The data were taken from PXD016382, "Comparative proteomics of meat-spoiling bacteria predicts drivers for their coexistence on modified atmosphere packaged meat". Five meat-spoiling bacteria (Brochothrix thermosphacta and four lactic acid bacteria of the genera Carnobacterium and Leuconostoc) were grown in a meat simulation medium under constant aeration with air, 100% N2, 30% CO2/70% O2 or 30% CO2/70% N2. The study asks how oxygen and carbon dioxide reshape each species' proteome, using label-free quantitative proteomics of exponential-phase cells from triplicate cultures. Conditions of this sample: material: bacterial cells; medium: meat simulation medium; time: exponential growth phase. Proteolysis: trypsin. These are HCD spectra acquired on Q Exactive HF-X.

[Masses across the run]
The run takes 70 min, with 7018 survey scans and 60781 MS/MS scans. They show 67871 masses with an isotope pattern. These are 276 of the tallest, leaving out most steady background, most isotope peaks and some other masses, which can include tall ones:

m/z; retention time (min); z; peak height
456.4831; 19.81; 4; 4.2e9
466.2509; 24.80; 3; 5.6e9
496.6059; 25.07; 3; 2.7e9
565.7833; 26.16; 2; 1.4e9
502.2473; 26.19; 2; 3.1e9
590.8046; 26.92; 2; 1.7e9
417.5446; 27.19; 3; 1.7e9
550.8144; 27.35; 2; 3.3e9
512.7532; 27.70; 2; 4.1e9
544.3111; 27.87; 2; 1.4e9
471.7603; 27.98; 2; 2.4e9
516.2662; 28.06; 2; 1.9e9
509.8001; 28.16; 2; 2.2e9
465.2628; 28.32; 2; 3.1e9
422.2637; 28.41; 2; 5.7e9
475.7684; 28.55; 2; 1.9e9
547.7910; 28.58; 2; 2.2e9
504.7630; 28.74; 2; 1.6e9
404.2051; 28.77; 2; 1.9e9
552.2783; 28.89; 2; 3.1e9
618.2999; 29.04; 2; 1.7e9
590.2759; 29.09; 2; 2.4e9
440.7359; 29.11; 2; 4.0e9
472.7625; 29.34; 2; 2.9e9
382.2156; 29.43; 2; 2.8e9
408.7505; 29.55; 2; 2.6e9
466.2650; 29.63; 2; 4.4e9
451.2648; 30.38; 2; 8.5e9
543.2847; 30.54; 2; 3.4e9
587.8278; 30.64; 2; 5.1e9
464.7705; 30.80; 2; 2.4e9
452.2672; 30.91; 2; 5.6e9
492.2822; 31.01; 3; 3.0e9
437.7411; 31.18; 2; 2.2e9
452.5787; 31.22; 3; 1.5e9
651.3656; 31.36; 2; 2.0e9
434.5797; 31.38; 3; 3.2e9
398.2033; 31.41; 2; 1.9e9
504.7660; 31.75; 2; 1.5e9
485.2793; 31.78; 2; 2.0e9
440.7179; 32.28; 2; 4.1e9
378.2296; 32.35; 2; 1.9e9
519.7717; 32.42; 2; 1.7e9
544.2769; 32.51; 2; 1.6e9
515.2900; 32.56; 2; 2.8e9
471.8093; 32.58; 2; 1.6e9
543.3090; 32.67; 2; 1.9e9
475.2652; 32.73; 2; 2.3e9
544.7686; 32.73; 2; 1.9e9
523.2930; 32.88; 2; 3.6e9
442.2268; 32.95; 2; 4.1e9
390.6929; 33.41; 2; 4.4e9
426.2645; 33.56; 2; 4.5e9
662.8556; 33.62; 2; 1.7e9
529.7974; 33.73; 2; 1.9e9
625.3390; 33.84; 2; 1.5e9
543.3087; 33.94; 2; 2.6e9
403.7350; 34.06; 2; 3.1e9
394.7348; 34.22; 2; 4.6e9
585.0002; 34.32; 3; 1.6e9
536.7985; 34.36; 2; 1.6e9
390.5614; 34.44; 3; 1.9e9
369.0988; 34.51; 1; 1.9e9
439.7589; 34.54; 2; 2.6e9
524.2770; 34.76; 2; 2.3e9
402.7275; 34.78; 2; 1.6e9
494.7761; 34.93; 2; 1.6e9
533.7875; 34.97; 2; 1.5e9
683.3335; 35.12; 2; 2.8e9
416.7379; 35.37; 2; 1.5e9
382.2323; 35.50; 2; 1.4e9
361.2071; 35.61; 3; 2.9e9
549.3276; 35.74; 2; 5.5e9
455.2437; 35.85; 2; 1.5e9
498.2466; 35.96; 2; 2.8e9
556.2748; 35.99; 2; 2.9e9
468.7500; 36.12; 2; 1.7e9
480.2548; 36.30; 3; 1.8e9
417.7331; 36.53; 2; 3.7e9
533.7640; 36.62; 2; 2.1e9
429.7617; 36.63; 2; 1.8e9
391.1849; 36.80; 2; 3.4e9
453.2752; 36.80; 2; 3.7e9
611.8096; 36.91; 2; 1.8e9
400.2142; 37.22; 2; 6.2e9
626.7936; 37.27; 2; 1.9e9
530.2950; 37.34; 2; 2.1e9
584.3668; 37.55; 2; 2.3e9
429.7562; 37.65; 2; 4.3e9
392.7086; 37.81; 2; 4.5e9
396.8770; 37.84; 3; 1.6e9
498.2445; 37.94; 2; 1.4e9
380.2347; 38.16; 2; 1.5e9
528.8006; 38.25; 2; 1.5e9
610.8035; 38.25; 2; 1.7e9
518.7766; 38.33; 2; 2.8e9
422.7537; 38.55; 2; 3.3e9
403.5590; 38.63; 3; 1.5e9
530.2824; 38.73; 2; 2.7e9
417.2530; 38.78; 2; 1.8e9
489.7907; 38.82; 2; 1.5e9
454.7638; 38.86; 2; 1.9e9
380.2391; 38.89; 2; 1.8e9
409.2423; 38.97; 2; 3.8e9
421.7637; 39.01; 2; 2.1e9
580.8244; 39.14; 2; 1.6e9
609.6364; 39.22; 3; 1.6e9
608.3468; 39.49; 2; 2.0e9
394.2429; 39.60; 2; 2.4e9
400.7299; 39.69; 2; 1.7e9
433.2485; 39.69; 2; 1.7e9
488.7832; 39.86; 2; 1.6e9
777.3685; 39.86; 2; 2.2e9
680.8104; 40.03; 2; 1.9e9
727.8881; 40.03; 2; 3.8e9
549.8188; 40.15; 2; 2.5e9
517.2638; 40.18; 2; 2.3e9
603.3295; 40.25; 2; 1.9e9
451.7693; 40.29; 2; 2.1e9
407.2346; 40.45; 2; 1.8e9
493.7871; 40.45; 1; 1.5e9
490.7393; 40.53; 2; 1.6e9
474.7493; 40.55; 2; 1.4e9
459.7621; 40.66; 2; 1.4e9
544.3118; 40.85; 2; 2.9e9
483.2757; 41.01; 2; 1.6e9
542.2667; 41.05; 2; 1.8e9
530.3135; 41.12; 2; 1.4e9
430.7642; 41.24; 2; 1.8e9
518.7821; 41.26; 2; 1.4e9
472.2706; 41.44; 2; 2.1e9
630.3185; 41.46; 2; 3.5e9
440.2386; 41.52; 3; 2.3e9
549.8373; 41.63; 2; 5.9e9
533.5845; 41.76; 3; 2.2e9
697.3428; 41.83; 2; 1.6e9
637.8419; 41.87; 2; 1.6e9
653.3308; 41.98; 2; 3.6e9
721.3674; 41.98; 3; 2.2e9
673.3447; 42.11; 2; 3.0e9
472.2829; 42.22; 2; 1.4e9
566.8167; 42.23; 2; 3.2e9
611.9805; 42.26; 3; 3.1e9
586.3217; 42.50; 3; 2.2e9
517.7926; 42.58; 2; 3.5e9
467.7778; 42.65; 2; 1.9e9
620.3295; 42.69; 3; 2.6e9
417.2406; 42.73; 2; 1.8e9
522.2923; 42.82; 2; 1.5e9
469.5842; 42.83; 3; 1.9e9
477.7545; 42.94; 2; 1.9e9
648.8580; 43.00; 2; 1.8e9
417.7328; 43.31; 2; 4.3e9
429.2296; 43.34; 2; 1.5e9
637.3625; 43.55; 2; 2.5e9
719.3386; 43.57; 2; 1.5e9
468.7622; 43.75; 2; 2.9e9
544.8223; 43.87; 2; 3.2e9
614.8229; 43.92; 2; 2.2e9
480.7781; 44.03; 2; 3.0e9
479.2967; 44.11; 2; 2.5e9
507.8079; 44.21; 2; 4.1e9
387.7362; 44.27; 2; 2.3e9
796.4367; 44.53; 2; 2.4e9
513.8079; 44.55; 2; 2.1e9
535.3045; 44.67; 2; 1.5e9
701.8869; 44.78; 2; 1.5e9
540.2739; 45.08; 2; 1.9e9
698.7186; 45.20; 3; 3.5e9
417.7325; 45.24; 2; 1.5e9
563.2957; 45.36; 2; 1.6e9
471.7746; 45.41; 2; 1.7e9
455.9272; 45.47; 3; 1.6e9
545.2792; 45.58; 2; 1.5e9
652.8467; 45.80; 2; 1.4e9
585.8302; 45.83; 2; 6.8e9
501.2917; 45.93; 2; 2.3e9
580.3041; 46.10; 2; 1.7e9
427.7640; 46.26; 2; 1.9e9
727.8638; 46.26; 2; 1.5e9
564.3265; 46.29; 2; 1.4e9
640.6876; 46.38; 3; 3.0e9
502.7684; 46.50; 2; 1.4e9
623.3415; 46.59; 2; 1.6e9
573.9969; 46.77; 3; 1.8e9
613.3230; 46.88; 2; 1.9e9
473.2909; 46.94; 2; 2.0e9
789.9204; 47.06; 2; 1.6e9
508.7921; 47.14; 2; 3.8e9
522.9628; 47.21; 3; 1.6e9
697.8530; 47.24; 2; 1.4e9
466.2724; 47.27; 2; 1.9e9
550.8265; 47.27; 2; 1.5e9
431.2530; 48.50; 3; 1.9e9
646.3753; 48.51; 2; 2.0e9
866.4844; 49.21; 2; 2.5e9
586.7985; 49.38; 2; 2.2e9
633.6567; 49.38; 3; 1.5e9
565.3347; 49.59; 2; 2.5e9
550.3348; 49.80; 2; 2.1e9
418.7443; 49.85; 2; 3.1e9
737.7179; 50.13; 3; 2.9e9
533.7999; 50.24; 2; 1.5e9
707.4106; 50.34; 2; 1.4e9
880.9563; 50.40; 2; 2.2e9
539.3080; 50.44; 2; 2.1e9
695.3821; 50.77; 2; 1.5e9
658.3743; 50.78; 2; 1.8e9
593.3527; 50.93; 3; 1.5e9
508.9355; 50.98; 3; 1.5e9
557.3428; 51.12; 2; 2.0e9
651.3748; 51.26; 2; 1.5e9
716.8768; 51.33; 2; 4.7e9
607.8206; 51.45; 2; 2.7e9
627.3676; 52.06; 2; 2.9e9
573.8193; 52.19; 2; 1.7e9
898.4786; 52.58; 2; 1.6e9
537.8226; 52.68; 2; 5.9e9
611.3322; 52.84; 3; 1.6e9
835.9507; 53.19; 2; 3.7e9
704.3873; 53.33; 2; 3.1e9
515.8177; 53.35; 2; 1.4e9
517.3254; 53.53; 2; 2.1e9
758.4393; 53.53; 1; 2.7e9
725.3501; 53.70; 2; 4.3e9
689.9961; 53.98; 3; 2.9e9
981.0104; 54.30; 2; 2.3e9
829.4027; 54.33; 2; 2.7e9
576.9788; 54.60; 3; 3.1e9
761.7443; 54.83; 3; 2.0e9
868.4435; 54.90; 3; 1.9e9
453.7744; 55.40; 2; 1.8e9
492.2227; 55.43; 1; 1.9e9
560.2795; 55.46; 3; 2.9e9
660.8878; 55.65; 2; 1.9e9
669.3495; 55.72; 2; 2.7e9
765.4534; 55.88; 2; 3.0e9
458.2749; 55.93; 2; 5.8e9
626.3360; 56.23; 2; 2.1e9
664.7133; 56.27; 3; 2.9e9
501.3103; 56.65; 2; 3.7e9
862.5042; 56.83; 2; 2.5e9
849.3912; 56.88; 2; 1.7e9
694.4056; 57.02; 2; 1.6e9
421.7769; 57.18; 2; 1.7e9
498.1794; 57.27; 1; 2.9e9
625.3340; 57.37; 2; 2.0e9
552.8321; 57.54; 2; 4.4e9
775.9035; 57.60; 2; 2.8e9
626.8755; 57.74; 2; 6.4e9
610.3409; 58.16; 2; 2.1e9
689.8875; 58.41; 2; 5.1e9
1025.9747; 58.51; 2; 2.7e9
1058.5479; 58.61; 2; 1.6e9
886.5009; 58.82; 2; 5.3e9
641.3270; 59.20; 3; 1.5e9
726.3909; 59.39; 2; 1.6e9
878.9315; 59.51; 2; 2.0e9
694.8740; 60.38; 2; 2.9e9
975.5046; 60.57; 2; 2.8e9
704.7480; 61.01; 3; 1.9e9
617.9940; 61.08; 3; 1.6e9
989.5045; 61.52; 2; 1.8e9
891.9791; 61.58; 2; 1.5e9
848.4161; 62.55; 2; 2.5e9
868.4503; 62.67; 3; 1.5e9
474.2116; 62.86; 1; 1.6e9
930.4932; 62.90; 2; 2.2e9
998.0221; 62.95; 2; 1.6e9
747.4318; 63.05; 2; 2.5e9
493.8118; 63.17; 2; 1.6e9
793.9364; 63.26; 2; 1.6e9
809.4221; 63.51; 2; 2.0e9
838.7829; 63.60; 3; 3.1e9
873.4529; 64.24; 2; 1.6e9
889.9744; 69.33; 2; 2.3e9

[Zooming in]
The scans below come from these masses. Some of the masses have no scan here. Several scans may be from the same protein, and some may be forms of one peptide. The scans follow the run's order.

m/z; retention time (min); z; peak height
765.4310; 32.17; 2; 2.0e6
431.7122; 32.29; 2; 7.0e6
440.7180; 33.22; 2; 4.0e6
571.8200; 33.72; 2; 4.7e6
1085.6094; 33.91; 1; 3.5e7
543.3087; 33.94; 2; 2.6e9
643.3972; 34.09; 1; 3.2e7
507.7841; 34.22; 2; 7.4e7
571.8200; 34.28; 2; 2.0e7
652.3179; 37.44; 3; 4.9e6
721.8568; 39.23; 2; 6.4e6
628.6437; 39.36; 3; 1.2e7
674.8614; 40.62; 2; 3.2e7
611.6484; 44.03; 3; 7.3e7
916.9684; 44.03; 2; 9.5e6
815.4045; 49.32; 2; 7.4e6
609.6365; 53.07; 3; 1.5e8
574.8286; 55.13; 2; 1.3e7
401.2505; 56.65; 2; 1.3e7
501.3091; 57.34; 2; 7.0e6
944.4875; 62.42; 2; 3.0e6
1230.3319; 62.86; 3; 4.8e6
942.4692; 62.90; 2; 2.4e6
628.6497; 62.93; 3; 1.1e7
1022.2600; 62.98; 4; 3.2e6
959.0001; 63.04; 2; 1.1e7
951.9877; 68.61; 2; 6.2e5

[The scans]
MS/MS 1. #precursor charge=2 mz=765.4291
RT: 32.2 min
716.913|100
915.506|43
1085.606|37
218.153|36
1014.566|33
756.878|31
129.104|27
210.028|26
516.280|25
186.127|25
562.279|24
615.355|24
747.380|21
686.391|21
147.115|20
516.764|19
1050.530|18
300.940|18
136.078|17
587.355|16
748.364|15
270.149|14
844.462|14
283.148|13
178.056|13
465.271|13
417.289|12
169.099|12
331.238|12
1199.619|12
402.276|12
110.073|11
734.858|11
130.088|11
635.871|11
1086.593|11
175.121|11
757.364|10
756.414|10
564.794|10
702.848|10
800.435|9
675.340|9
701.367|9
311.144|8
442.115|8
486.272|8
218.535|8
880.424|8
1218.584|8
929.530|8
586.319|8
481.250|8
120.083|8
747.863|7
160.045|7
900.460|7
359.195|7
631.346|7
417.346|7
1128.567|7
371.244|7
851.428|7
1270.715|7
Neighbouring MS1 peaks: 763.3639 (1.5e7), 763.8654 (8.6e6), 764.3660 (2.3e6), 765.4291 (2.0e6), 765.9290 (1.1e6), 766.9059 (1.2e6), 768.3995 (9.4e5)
Possible identities:
1) GTTK[+57.0215]AVANVNDAIAK	0.80
2) [+57.0215]-GTTKAVANVNDAIAK	0.10
The site of the modification is ambiguous.
Peaks accounted for, assuming the first:
147.12  y1
218.15  y2
331.24  y3
402.28  y4
631.35  y6
844.46  y8
915.51  y9
1014.57  y10
1085.61  y11
1270.72  y12
635.87  y12++
516.28  b5
615.36  b6
686.39  b7
800.44  b8
1128.57  b11
564.79  b11++
1199.62  b12
129.10  y1-H2O
130.09  y1-NH3
587.36  a6
756.41  precursor-H2O++

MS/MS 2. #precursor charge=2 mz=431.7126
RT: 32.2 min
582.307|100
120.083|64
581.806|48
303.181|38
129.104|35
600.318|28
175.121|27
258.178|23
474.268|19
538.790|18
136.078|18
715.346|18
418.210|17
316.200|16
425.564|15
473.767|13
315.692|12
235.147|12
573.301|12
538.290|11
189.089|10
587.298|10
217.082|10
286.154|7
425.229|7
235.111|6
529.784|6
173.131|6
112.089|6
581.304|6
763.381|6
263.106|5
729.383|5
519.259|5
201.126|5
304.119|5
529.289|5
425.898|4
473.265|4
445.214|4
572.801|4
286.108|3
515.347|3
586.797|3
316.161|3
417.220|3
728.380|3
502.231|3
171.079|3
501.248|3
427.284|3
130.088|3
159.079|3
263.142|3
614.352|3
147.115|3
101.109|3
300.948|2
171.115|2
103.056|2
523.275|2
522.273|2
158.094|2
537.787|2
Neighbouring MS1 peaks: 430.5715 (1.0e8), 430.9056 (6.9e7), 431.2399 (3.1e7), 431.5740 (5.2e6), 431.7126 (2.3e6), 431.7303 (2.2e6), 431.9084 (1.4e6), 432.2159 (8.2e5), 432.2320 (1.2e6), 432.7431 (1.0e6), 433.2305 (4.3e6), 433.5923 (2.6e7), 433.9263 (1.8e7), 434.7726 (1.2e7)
Possible identities: unassigned

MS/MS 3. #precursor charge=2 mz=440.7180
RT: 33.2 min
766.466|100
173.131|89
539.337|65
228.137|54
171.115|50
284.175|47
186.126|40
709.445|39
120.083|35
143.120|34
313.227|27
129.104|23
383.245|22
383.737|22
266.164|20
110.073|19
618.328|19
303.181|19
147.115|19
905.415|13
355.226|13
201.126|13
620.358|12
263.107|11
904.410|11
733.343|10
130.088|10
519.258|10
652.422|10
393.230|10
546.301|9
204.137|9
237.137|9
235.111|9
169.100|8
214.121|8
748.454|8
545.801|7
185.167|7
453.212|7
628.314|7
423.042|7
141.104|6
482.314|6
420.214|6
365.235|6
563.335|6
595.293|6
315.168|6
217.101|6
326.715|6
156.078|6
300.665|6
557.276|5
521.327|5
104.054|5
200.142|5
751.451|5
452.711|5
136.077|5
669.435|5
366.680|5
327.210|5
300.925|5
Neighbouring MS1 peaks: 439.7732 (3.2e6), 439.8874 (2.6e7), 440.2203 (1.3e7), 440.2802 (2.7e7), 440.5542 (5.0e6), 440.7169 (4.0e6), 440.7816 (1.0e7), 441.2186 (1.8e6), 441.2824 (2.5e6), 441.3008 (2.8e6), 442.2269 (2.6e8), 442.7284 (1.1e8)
Possible identities:
1) FDVTDQR	0.90
Peaks accounted for:
303.18  y2
519.26  y4
618.33  y5
263.11  b2
300.67  y5-H2O++
235.11  a2
120.08  imm(F)

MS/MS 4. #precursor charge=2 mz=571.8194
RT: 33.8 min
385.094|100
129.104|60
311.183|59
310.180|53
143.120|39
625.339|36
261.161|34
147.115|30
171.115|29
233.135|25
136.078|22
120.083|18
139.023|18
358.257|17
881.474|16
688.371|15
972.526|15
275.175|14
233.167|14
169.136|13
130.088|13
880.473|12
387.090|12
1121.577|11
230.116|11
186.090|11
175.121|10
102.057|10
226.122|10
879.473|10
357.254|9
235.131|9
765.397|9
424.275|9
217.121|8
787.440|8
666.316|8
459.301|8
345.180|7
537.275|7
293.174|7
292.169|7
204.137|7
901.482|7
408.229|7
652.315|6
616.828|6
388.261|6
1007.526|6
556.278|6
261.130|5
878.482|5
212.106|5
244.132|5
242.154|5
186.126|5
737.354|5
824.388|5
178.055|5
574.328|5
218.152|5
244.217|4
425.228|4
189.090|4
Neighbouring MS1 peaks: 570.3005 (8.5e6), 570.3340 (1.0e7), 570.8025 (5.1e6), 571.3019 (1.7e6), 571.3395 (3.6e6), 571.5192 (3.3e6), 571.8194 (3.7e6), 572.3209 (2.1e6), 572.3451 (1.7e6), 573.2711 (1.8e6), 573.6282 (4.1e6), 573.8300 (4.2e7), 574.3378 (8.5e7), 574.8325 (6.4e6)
Possible identities: no peptide assigned

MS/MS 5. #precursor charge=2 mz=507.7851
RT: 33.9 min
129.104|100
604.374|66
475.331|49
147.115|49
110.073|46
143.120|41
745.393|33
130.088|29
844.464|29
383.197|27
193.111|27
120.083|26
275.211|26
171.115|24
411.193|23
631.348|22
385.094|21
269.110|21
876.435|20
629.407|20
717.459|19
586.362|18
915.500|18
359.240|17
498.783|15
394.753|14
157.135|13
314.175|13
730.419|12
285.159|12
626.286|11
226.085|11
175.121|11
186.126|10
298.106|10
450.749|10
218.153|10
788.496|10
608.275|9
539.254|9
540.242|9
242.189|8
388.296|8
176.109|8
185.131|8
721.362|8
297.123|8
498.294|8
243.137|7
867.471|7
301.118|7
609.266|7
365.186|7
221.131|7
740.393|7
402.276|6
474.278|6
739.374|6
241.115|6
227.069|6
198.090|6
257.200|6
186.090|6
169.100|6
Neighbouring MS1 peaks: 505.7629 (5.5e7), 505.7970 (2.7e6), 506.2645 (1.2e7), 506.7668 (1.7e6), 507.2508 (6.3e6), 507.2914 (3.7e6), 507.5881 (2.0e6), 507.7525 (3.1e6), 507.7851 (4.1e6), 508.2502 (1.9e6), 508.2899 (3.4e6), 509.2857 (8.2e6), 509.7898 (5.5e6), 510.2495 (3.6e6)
Possible identities:
1) VANVNDAIAK	0.90
Peaks accounted for:
147.12  y1
218.15  y2
402.28  y4
631.35  y6
730.42  y7
844.46  y8
915.50  y9
171.12  b2
285.16  b3
129.10  y1-H2O
130.09  y1-NH3
143.12  a2
498.78  precursor-H2O++
301.12  int. NDA

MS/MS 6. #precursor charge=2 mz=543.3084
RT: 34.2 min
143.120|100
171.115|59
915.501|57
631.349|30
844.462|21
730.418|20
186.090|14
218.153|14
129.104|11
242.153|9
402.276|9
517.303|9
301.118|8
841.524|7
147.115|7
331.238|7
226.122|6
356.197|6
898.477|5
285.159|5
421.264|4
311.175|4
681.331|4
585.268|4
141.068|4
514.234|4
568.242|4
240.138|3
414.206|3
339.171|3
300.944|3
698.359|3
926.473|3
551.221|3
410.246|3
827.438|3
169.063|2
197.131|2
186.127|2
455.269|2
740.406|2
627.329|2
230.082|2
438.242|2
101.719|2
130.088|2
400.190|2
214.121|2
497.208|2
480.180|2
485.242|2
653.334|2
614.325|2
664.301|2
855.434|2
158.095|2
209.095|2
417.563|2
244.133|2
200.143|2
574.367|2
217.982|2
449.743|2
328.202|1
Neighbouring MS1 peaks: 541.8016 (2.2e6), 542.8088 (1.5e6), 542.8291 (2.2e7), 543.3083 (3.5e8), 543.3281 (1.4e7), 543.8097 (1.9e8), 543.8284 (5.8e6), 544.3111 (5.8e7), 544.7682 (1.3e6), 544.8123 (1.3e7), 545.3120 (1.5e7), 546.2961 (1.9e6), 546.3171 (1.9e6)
Relative to scan 5, this peptide measures about 71.05 Da heavier. Shared peaks include that scan's y1, y2, y4, y6, y7, y8 and y9. Moved by the same mass: scan 5's b3 to 356.20 (b4 here).
Possible identities:
1) AVANVNDAIAK	0.99
Peaks accounted for:
147.12  y1
218.15  y2
331.24  y3
402.28  y4
517.30  y5
631.35  y6
730.42  y7
844.46  y8
915.50  y9
171.12  b2
242.15  b3
356.20  b4
455.27  b5
129.10  y1-H2O
130.09  y1-NH3
200.14  y2-H2O
614.33  y6-NH3
827.44  y8-NH3
898.48  y9-NH3
449.74  y9-NH3++
339.17  b4-NH3
438.24  b5-NH3
143.12  a2
328.20  a4
158.10  int. AN-CO
186.09  int. AN
186.13  int. NV-CO
214.12  int. NV
230.08  int. ND
285.16  int. VAN
301.12  int. NDA
400.19  int. VNDA
414.21  int. NDAI

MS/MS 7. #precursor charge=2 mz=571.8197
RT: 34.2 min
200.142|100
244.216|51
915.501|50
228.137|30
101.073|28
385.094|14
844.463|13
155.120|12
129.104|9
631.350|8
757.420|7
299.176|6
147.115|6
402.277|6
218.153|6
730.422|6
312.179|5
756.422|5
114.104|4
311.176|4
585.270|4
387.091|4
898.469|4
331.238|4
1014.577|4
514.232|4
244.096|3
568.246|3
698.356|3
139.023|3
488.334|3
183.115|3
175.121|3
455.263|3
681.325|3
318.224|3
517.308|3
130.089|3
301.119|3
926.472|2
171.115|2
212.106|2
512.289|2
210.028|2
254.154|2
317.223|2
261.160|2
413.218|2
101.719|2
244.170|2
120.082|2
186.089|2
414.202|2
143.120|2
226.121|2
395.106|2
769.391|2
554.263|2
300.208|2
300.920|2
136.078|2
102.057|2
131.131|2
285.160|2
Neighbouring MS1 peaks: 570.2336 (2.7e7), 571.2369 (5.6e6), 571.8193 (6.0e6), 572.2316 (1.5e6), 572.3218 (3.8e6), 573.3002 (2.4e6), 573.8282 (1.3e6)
Against scan 6, this peptide measures about 57.02 Da heavier. Shared peaks include that scan's y2, y3, y4, y5, y6, y7, y8 and y9. Shifted by that mass: that scan's b2 to 228.14, b3 to 299.18, b4 to 413.22, b5 to 512.29.
Possible identities:
1) [+57.0215]-AVANVNDAIAK	0.85
Peaks accounted for:
147.12  y1
218.15  y2
331.24  y3
402.28  y4
517.31  y5
631.35  y6
730.42  y7
844.46  y8
915.50  y9
1014.58  y10
228.14  b2
299.18  b3
413.22  b4
512.29  b5
129.10  y1-H2O
130.09  y1-NH3
898.47  y9-NH3
101.07  a1
200.14  a2
143.12  int. VA-CO
171.12  int. VA
186.09  int. AN
285.16  int. VAN
301.12  int. NDA
414.20  int. NDAI

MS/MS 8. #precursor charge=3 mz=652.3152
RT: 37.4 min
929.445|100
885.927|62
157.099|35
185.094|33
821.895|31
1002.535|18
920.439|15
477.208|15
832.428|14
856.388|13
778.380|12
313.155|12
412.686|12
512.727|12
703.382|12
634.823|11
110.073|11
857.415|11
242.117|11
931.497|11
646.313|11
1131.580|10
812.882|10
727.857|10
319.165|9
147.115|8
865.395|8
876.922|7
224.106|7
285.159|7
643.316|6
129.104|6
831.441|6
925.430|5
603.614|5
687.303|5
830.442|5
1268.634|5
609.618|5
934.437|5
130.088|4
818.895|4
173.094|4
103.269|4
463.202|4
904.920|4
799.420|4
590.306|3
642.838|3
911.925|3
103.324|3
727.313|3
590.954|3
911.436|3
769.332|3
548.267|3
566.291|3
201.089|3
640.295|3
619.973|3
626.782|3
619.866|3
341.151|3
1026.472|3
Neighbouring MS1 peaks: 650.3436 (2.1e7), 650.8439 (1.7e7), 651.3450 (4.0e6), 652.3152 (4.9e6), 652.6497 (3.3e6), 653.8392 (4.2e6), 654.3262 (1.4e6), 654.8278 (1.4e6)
Possible identities:
1) PSGASTGEHEAVELRDGDK	0.99
Peaks accounted for:
147.12  y1
319.17  y3
703.38  y6
832.43  y7
931.50  y8
1002.54  y9
1131.58  y10
566.29  y10++
1268.63  y11
634.82  y11++
727.86  y13++
778.38  y14++
821.90  y15++
857.42  y16++
885.93  y17++
590.95  y17+++
929.45  y18++
185.09  b2
242.12  b3
313.16  b4
687.30  b8
412.69  b9++
477.21  b10++
512.73  b11++
626.78  b13++
818.90  b16++
904.92  b18++
129.10  y1-H2O
130.09  y1-NH3
876.92  y17-H2O++
920.44  y18-H2O++
224.11  b3-H2O
157.10  a2
285.16  a4
646.31  precursor-H2O+++
173.09  int. EA-CO
201.09  int. EA
110.07  imm(H)

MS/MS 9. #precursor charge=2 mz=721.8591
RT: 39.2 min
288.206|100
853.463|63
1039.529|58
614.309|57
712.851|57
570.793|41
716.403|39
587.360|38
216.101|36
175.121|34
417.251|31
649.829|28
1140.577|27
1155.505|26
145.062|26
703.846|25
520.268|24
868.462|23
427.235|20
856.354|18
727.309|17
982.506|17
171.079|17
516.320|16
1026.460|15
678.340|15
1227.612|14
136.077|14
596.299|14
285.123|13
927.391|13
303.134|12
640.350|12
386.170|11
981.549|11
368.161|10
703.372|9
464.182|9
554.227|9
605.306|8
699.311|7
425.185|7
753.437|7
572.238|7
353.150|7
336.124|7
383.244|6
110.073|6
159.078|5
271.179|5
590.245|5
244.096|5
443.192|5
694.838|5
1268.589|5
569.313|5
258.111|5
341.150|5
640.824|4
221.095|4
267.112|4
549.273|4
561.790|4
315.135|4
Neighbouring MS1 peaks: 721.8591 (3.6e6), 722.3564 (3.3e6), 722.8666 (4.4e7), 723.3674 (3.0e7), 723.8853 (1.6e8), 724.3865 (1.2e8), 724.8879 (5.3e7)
Possible identities:
1) SGASTGEHEAVELR	0.99
Peaks accounted for:
175.12  y1
288.21  y2
417.25  y3
516.32  y4
587.36  y5
716.40  y6
853.46  y7
427.24  y7++
982.51  y8
1039.53  y9
520.27  y9++
1140.58  y10
570.79  y10++
1227.61  y11
614.31  y11++
649.83  y12++
678.34  y13++
145.06  b2
216.10  b3
303.13  b4
590.25  b7
727.31  b8
856.35  b9
927.39  b10
1026.46  b11
1155.51  b12
1268.59  b13
271.18  y2-NH3
561.79  y10-H2O++
605.31  y11-H2O++
640.82  y12-H2O++
285.12  b4-H2O
386.17  b5-H2O
443.19  b6-H2O
572.24  b7-H2O
699.31  a8
712.85  precursor-H2O++
159.08  int. AS
267.11  int. EH
425.19  int. TGEH
110.07  imm(H)

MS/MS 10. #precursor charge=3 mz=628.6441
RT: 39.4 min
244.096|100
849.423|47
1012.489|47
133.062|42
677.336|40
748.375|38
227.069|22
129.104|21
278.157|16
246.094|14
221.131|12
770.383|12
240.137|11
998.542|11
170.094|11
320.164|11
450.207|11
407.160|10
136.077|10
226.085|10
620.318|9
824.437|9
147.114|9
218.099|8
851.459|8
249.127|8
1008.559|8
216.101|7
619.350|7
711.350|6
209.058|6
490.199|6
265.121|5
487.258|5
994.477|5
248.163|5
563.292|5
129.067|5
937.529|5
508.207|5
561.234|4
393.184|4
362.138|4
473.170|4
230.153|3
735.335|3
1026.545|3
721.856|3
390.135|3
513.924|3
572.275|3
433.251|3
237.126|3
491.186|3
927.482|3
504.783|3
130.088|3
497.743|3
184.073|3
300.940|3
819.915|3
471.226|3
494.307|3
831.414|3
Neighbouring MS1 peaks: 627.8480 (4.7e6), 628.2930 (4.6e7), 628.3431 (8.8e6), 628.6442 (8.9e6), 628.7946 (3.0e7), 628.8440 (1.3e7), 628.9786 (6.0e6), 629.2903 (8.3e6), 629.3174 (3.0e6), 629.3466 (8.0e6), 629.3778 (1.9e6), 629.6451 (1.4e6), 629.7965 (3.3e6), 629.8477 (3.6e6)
Possible identities: no confident match

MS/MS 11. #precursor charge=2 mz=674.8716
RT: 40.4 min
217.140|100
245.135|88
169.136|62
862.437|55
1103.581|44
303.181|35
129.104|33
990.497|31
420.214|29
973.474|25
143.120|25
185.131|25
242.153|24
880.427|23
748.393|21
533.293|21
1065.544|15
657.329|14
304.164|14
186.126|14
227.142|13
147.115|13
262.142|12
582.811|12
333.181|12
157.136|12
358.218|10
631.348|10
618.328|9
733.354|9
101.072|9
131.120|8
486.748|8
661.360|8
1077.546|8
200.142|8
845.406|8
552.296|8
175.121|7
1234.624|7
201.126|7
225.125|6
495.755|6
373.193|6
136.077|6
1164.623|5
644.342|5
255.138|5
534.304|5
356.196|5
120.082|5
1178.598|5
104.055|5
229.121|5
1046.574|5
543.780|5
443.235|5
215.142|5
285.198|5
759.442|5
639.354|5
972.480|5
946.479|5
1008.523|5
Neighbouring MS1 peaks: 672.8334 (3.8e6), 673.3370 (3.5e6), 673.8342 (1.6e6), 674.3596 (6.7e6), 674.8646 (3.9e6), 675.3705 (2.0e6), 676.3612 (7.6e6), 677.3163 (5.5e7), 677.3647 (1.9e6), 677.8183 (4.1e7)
Possible identities:
1) ALVGKFDVTDQR	0.99
Peaks accounted for:
175.12  y1
303.18  y2
618.33  y5
733.35  y6
880.43  y7
1008.52  y8
1065.54  y9
1164.62  y10
582.81  y10++
639.35  y11++
185.13  b2
1046.57  b10
495.76  y8-H2O++
157.14  a2
285.20  int. VGK
101.07  imm(Q)
120.08  imm(F)

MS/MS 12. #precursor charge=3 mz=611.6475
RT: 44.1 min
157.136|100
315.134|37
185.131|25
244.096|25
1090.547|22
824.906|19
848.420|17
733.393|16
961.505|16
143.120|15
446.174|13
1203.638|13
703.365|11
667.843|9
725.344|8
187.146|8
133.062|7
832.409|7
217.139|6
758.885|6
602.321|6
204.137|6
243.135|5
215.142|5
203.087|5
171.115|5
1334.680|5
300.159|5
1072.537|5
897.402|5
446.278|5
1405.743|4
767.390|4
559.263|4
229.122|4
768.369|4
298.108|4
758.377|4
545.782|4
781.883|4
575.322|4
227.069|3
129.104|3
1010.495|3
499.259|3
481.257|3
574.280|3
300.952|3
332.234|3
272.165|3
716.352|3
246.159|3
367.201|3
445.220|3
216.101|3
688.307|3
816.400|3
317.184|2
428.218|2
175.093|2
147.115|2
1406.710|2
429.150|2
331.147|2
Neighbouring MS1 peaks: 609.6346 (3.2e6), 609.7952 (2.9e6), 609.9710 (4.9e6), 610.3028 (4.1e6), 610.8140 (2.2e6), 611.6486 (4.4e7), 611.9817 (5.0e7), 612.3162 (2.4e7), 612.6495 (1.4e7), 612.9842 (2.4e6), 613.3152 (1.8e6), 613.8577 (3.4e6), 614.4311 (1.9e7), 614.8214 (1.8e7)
Possible identities:
1) AIDQAMIELDGTENKGK	0.99
Peaks accounted for:
147.12  y1
204.14  y2
332.23  y3
446.28  y4
575.32  y5
733.39  y7
367.20  y7++
848.42  y8
961.51  y9
481.26  y9++
1090.55  y10
545.78  y10++
1203.64  y11
602.32  y11++
1334.68  y12
667.84  y12++
703.37  y13++
767.39  y14++
824.91  y15++
185.13  b2
300.16  b3
428.22  b4
499.26  b5
129.10  y1-H2O
1072.54  y10-H2O
758.89  y14-NH3++
816.40  y15-NH3++
157.14  a2
272.17  a3
175.09  int. AM-CO
203.09  int. AM
215.14  int. IE-CO
216.10  int. DQ-CO
229.12  int. ID
243.14  int. IE
244.10  int. DQ
315.13  int. DQA
331.15  int. QAM
445.22  int. AMIE
446.17  int. DQAM

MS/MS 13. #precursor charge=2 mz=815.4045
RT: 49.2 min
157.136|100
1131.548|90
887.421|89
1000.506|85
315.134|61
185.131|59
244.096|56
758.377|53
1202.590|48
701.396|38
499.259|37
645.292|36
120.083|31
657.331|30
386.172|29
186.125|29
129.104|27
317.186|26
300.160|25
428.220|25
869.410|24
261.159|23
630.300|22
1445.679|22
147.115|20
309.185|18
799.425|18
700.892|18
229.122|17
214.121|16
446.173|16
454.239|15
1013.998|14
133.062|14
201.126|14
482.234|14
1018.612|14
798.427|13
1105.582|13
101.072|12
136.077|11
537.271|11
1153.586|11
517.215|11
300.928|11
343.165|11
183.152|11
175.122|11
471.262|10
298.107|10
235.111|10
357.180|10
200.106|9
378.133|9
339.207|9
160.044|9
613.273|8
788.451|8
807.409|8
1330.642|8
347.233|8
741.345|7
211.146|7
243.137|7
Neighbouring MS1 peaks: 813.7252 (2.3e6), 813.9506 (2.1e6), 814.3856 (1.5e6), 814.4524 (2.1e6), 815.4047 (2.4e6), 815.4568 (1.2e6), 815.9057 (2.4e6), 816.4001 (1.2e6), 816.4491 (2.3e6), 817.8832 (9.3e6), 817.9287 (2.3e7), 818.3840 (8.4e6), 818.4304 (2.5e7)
Possible identities:
1) AIDQAMIELDGT[-18.0106]ENK	0.40
2) AIDQAMIELD[-18.0106]GTENK	0.25
3) AIDQAMIELDGTE[-18.0106]NK	0.20
The site of the modification is ambiguous.
Peaks accounted for, assuming the first:
147.12  y1
261.16  y2
645.29  y6
758.38  y7
887.42  y8
1000.51  y9
1131.55  y10
1202.59  y11
1330.64  y12
1445.68  y13
185.13  b2
300.16  b3
428.22  b4
499.26  b5
630.30  b6
129.10  y1-H2O
741.35  y7-NH3
869.41  y8-H2O
482.23  b5-NH3
613.27  b6-NH3
157.14  a2
471.26  a5
200.11  int. QA
201.13  int. ID-CO
229.12  int. ID
243.14  int. IE
244.10  int. DQ
315.13  int. DQA
357.18  int. IDQ
446.17  int. DQAM
101.07  imm(Q)

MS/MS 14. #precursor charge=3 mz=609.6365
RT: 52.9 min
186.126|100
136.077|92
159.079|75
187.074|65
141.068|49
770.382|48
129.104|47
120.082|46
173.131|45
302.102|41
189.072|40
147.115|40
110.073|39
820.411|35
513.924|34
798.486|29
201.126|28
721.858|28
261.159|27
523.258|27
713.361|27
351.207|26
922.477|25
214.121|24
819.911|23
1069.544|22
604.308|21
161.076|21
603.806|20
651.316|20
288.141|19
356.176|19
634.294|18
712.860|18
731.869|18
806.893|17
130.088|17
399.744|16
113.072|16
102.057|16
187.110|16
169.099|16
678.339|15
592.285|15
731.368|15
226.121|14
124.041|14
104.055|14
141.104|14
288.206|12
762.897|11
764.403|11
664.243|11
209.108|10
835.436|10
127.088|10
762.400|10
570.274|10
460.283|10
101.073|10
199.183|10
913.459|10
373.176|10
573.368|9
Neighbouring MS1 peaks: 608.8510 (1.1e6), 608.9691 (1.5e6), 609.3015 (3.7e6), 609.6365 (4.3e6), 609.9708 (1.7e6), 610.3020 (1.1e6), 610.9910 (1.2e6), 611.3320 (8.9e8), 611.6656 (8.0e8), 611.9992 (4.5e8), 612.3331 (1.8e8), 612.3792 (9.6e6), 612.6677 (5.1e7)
Possible identities:
1) GMVPSGASTGEHEAVELR	0.90
Peaks accounted for:
288.21  y2
678.34  y13++
721.86  y14++
770.38  y15++
513.92  y15+++
819.91  y16++
189.07  b2
288.14  b3
161.08  a2
102.06  imm(E)
104.06  imm(M)
110.07  imm(H)
820.41  y16++ 13C

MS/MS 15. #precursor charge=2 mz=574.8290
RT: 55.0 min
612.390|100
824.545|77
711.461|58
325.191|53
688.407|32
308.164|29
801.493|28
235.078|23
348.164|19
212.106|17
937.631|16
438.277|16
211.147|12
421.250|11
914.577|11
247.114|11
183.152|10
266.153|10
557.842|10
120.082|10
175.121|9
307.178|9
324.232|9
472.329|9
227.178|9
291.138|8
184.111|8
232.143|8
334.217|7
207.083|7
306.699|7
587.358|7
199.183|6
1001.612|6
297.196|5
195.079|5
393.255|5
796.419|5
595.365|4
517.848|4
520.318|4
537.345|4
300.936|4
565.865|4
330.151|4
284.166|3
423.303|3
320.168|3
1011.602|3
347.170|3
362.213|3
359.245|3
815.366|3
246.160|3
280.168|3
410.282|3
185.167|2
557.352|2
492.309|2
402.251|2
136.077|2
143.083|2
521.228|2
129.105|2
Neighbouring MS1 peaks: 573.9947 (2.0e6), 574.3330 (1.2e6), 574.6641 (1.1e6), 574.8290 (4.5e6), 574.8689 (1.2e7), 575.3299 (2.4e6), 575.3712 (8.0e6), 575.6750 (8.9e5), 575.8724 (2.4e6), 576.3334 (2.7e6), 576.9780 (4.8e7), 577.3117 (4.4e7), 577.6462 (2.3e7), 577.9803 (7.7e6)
Possible identities:
1) M[+15.9949]SLITDIIAR	0.99
Peaks accounted for:
175.12  y1
246.16  y2
359.25  y3
472.33  y4
587.36  y5
688.41  y6
801.49  y7
914.58  y8
1001.61  y9
235.08  b2
348.16  b3
492.31  y9-H2O++
284.17  b3-CH4SO
330.15  b3-H2O
207.08  a2
320.17  a3
Probable second peptide in the scan: NPIIVPILNR, 2+, precursor 574.87. Ions: b2 212.11, b3 325.19, y3 402.25, b4 438.28, b5 537.35, y5 612.39, y6 711.46, y7 824.55, y8 937.63

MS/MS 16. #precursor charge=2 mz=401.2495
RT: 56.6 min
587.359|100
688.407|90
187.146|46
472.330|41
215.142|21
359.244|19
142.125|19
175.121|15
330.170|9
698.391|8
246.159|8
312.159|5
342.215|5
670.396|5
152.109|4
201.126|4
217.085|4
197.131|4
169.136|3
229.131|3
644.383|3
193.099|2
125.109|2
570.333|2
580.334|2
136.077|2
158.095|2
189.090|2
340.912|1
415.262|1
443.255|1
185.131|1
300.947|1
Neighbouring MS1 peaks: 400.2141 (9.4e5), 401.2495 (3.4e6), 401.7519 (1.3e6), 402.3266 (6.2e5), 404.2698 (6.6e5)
Possible identities:
1) ITDIIAR	0.50
2) ITDILAR	0.50
The sequence fits with Ile and with Leu.
Peaks accounted for, assuming the first:
175.12  y1
246.16  y2
359.24  y3
472.33  y4
587.36  y5
688.41  y6
215.14  b2
330.17  b3
443.26  b4
158.10  y1-NH3
229.13  y2-NH3
342.22  y3-NH3
570.33  y5-NH3
670.40  y6-H2O
197.13  b2-H2O
312.16  b3-H2O
187.15  a2
415.26  a4
185.13  int. IA
189.09  int. TD-CO
217.09  int. TD

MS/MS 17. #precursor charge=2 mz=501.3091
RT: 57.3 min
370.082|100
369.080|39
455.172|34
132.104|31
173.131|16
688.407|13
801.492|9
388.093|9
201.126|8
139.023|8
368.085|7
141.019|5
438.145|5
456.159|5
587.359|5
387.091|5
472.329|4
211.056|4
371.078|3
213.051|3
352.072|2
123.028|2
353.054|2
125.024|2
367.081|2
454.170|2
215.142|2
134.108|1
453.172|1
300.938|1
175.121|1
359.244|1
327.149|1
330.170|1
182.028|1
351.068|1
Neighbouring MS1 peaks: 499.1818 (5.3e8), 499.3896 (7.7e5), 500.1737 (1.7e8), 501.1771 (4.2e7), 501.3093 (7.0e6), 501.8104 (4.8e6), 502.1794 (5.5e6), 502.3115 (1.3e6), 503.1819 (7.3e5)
Compared with scan 15, this peptide measures about 147.04 Da lighter. The peaks in common include that scan's y1, y3, y4, y5, y6 and y7. Moved by the same mass: scan 15's b3 to 201.13 (b2 here).
Possible identities:
1) SLITDIIAR	0.99
Peaks accounted for:
175.12  y1
359.24  y3
472.33  y4
587.36  y5
688.41  y6
801.49  y7
201.13  b2
173.13  a2

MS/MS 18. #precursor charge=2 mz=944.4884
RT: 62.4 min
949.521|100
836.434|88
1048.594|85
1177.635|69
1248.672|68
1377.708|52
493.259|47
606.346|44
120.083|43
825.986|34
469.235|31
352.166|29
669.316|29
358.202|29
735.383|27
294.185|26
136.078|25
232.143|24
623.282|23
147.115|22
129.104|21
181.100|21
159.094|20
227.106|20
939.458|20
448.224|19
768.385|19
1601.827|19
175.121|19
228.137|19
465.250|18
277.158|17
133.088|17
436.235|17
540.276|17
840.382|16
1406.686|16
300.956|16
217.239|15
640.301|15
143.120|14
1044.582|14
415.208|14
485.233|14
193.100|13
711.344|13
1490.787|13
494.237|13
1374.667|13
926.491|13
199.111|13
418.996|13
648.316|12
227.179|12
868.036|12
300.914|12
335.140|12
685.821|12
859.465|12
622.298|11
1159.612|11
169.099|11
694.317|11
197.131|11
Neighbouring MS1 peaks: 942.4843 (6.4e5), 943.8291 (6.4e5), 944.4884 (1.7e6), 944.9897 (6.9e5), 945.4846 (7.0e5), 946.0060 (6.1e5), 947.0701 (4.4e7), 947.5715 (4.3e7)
Possible identities:
1) GNPT[+27.9949]LEAEVITELGGFGR	0.70
2) [+27.9949]-GNPTLEAEVITELGGFGR	0.10
The site of the modification is ambiguous.
Peaks accounted for, assuming the first:
175.12  y1
232.14  y2
436.24  y4
493.26  y5
606.35  y6
735.38  y7
836.43  y8
949.52  y9
1048.59  y10
1177.64  y11
1248.67  y12
1377.71  y13
1490.79  y14
640.30  b6
711.34  b7
840.38  b8
939.46  b9
1159.61  y11-H2O
1601.83  y15-H2O
494.24  b5-NH3
622.30  b6-H2O
623.28  b6-NH3
694.32  b7-NH3
199.11  int. PT[+27.9949]-CO
227.11  int. PT[+27.9949]
228.14  int. LGG
469.24  int. PT[+27.9949]LE
540.28  int. PT[+27.9949]LEA
669.32  int. PT[+27.9949]LEAE
120.08  imm(F)

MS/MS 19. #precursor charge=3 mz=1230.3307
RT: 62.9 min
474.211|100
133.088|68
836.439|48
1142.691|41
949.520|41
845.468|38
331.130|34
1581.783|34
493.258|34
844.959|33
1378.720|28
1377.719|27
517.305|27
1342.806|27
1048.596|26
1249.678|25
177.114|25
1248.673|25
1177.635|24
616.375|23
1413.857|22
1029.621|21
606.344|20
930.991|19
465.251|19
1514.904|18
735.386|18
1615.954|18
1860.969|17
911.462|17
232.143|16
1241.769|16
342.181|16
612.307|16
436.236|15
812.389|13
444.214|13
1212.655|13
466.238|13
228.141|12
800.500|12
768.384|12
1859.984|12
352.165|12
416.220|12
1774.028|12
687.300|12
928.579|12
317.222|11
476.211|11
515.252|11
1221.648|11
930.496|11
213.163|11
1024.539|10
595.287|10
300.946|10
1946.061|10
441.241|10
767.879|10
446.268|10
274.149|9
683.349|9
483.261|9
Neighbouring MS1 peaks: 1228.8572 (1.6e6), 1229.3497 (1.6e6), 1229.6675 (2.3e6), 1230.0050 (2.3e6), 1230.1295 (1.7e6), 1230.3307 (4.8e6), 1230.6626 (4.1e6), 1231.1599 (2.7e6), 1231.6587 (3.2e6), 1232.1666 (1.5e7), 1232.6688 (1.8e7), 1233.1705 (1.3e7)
Possible identities:
1) M[+15.9949]SLITDIIAREVLDSRGNPTLEAEVITELGGFGR	0.90
Peaks accounted for:
232.14  y2
436.24  y4
493.26  y5
606.34  y6
735.39  y7
836.44  y8
949.52  y9
1048.60  y10
1177.64  y11
1248.67  y12
1377.72  y13
844.96  y16++
1859.98  y18
930.50  y18++
441.24  int. PTLE
845.47  y16++ 13C
930.99  y18++ 13C
1249.68  y12 13C
1378.72  y13 13C
Probable second peptide in the scan: TNDIAGDGTTTATVLTQAIVAEGLK, 2+, precursor 1230.66. Ions: y3 317.22, b3 331.13, b4 444.21, y4 446.27, b5 515.25, y5 517.31, y6 616.38, b7 687.30, y8 800.50, y11 1142.69, y12 1241.77, y13 1342.81, y14 1413.86, y15 1514.90, y16 1615.95, y18 1774.03, y20 1946.06

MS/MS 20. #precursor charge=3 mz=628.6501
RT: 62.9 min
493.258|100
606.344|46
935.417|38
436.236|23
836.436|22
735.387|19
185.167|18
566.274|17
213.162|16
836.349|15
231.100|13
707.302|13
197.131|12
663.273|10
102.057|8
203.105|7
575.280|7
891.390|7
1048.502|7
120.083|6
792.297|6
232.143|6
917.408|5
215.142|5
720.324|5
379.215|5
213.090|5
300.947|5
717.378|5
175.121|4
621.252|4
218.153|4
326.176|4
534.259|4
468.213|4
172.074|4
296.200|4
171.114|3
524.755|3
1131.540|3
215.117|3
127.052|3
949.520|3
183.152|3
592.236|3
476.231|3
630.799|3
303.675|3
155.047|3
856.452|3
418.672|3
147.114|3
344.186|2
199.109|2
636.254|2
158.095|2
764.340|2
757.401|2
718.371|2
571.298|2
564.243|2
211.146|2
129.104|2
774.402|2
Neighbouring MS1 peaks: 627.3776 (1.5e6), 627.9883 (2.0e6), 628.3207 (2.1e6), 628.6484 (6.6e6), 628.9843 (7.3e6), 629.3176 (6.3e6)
Compared with scan 19, the neutral mass is about 1805.04 Da lighter. Shared peaks include scan 19's y2, y4, y5, y6, y7, y8 and y9.
Possible identities:
1) GNPTLEAEVITELGGFGR plus an aluminium ion in place of three protons (+23.958 Da), site not determined	0.90
Peaks accounted for:
175.12  y1
232.14  y2
379.22  y3
436.24  y4
493.26  y5
606.34  y6
303.68  y6++
735.39  y7
836.44  y8
949.52  y9
172.07  b2
707.30  b7
836.35  b8
935.42  b9
1048.50  b10
158.10  y1-NH3
215.12  y2-NH3
476.23  y5-NH3
717.38  y7-H2O
155.05  b2-NH3
917.41  b9-H2O
1131.54  b11-H2O
171.11  int. LG
185.17  int. VI-CO
197.13  int. TL-H2O
199.11  int. PT
203.11  int. TE-CO
213.09  int. TE-H2O
213.16  int. VI
215.14  int. TL
231.10  int. TE
326.18  int. ITE-H2O
344.19  int. ITE
102.06  imm(E)
120.08  imm(F)

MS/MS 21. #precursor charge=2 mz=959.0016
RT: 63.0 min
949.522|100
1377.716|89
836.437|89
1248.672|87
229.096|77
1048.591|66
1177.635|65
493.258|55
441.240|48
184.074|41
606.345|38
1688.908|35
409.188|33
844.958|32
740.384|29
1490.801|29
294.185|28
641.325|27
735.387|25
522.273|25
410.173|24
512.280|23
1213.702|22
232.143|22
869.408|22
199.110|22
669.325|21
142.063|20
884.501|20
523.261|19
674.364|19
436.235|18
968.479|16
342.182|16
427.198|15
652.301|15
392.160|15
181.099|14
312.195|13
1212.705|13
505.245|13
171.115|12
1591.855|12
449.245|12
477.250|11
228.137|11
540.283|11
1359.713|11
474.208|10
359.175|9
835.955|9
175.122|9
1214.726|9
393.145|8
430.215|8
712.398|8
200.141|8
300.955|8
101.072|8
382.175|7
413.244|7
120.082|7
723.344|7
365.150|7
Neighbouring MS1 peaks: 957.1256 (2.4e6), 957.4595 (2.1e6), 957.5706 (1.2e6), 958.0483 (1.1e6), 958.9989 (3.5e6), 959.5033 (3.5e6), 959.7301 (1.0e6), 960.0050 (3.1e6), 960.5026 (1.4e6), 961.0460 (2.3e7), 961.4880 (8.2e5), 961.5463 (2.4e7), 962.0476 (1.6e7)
Compared with scan 20, the neutral mass is about 33.06 Da heavier. Shared peaks include scan 20's y1, y2, y4, y5, y6, y7, y8 and y9. Moved by the same mass: scan 20's b8 to 869.41, b9 to 968.48.
Possible identities:
1) [+57.0215]-GNPTLEAEVITELGGFGR	0.50
Peaks accounted for:
175.12  y1
232.14  y2
436.24  y4
493.26  y5
606.35  y6
735.39  y7
836.44  y8
949.52  y9
1048.59  y10
1177.64  y11
1248.67  y12
1377.72  y13
1490.80  y14
1591.86  y15
1688.91  y16
844.96  y16++
229.10  b2
427.20  b4
540.28  b5
669.33  b6
869.41  b8
968.48  b9
1359.71  y13-H2O
835.96  y16-H2O++
409.19  b4-H2O
410.17  b4-NH3
522.27  b5-H2O
523.26  b5-NH3
652.30  b6-NH3
723.34  b7-NH3
171.12  int. LG
181.10  int. PT-H2O
199.11  int. PT
228.14  int. LGG
294.19  int. PTL-H2O
312.20  int. PTL
413.24  int. AEVI
441.24  int. PTLE
512.28  int. PTLEA
641.33  int. PTLEAE
120.08  imm(F)

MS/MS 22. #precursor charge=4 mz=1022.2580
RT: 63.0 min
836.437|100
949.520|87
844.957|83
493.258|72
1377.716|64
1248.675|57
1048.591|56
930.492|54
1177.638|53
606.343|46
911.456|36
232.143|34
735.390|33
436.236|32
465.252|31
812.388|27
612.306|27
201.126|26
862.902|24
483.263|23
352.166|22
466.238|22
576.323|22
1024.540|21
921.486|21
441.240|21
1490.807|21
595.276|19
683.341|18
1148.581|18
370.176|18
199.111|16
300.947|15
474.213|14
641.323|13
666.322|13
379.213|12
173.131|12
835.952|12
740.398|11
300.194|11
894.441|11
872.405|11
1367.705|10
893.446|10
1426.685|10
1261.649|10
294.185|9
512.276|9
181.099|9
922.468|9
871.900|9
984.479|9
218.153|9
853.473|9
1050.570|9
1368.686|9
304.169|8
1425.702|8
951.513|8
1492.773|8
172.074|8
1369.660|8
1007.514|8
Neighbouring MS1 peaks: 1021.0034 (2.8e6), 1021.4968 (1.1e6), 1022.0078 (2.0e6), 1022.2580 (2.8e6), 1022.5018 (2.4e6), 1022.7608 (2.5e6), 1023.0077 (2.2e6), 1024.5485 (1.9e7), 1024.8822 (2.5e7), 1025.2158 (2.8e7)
Possible identities:
1) GNPTLEAEVITELGGFGRGMVPSGASTGEHEAVELRDGDK picked at isotope +3	0.90
Peaks accounted for:
172.07  b2
370.18  b4
483.26  b5
612.31  b6
683.34  b7
812.39  b8
911.46  b9
1024.54  b10
1367.71  b13
921.49  b18++
493.26  y9-NH3++
352.17  b4-H2O
465.25  b5-H2O
466.24  b5-NH3
595.28  b6-NH3
666.32  b7-NH3
893.45  b9-H2O
894.44  b9-NH3
1007.51  b10-NH3
1148.58  b23-NH3++
441.24  int. PTLE
512.28  int. PTLEA
641.32  int. PTLEAE

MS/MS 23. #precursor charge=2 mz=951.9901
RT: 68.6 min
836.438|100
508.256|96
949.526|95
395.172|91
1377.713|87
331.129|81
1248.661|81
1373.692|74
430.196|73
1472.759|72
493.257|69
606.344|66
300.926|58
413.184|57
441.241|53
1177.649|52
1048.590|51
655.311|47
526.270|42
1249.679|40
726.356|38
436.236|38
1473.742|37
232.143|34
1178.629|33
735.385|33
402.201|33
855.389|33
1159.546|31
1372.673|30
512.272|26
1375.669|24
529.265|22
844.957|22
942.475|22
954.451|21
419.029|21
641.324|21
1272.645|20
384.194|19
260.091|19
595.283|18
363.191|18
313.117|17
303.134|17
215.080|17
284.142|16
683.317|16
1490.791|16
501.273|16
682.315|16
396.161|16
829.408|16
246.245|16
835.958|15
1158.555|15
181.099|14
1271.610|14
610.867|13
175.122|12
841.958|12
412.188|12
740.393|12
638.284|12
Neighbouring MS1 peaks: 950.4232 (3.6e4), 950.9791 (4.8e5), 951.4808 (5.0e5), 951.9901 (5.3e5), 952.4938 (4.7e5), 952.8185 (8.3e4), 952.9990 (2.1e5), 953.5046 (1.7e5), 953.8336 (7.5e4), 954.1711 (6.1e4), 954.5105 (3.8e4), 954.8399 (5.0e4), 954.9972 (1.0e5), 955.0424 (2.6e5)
Compared with scan 20, the neutral mass is about 19.04 Da heavier. The peaks in common include that scan's y1, y2, y4, y5, y6, y7, y8 and y9. Moved by the same mass: scan 20's b7 to 726.36, b8 to 855.39, b9 to 954.45.
Possible identities:
1) [+43.0058]-GNPTLEAEVITELGGFGR	0.90
Peaks accounted for:
175.12  y1
232.14  y2
436.24  y4
493.26  y5
606.34  y6
735.39  y7
836.44  y8
949.53  y9
1048.59  y10
1177.65  y11
1248.66  y12
1377.71  y13
1490.79  y14
844.96  y16++
215.08  b2
413.18  b4
526.27  b5
655.31  b6
726.36  b7
855.39  b8
954.45  b9
835.96  y16-H2O++
395.17  b4-H2O
396.16  b4-NH3
508.26  b5-H2O
638.28  b6-NH3
284.14  a3
441.24  int. PTLE
641.32  int. PTLEAE

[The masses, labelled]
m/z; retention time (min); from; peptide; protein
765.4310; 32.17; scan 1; GTTK[+57.0215]AVANVNDAIAK (site uncertain); eno
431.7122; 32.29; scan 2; no label; -
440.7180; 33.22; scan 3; FDVTDQR; eno
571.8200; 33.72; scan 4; no label; -
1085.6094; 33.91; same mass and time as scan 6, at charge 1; AVANVNDAIAK; eno
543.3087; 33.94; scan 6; AVANVNDAIAK; eno
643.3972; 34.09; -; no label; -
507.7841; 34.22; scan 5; VANVNDAIAK; eno
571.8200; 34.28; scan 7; [+57.0215]-AVANVNDAIAK; eno
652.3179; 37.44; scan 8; PSGASTGEHEAVELRDGDK; eno
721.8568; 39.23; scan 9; SGASTGEHEAVELR; eno
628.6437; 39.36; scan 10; no label; -
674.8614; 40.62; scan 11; ALVGKFDVTDQR; eno
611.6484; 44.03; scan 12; AIDQAMIELDGTENKGK; eno
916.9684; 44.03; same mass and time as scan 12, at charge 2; AIDQAMIELDGTENKGK; eno
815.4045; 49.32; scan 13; AIDQAMIELDGT[-18.0106]ENK (site uncertain); eno
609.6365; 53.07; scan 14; GMVPSGASTGEHEAVELR; eno
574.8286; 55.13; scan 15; M[+15.9949]SLITDIIAR; eno
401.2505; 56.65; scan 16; ITDIIAR (I or L uncertain); eno
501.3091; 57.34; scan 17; SLITDIIAR; eno
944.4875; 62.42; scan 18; GNPT[+27.9949]LEAEVITELGGFGR (uncertain); eno, if the peptide is right
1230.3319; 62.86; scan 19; M[+15.9949]SLITDIIAREVLDSRGNPTLEAEVITELGGFGR; eno
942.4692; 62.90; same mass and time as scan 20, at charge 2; GNPTLEAEVITELGGFGR and an aluminium ion in place of three protons (+23.958 Da), position not fixed by the fragments; eno
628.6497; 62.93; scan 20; GNPTLEAEVITELGGFGR plus an aluminium ion in place of three protons (+23.958 Da), site not determined; eno
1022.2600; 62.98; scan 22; GNPTLEAEVITELGGFGRGMVPSGASTGEHEAVELRDGDK picked at isotope +3; eno
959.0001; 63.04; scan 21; [+57.0215]-GNPTLEAEVITELGGFGR (uncertain); eno, if the peptide is right
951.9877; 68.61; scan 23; [+43.0058]-GNPTLEAEVITELGGFGR; eno

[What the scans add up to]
- Scans 1, 3, 5, 6, 7, 8, 9, 11, 12, 13, 14, 15, 16, 17, 19, 20, 22 and 23: 16 peptides of Enolase (eno, A0AB35G0D6). These scans cover residues 1-56 and 63-106 of its 441 residues. Scans 18 and 21 may belong here too.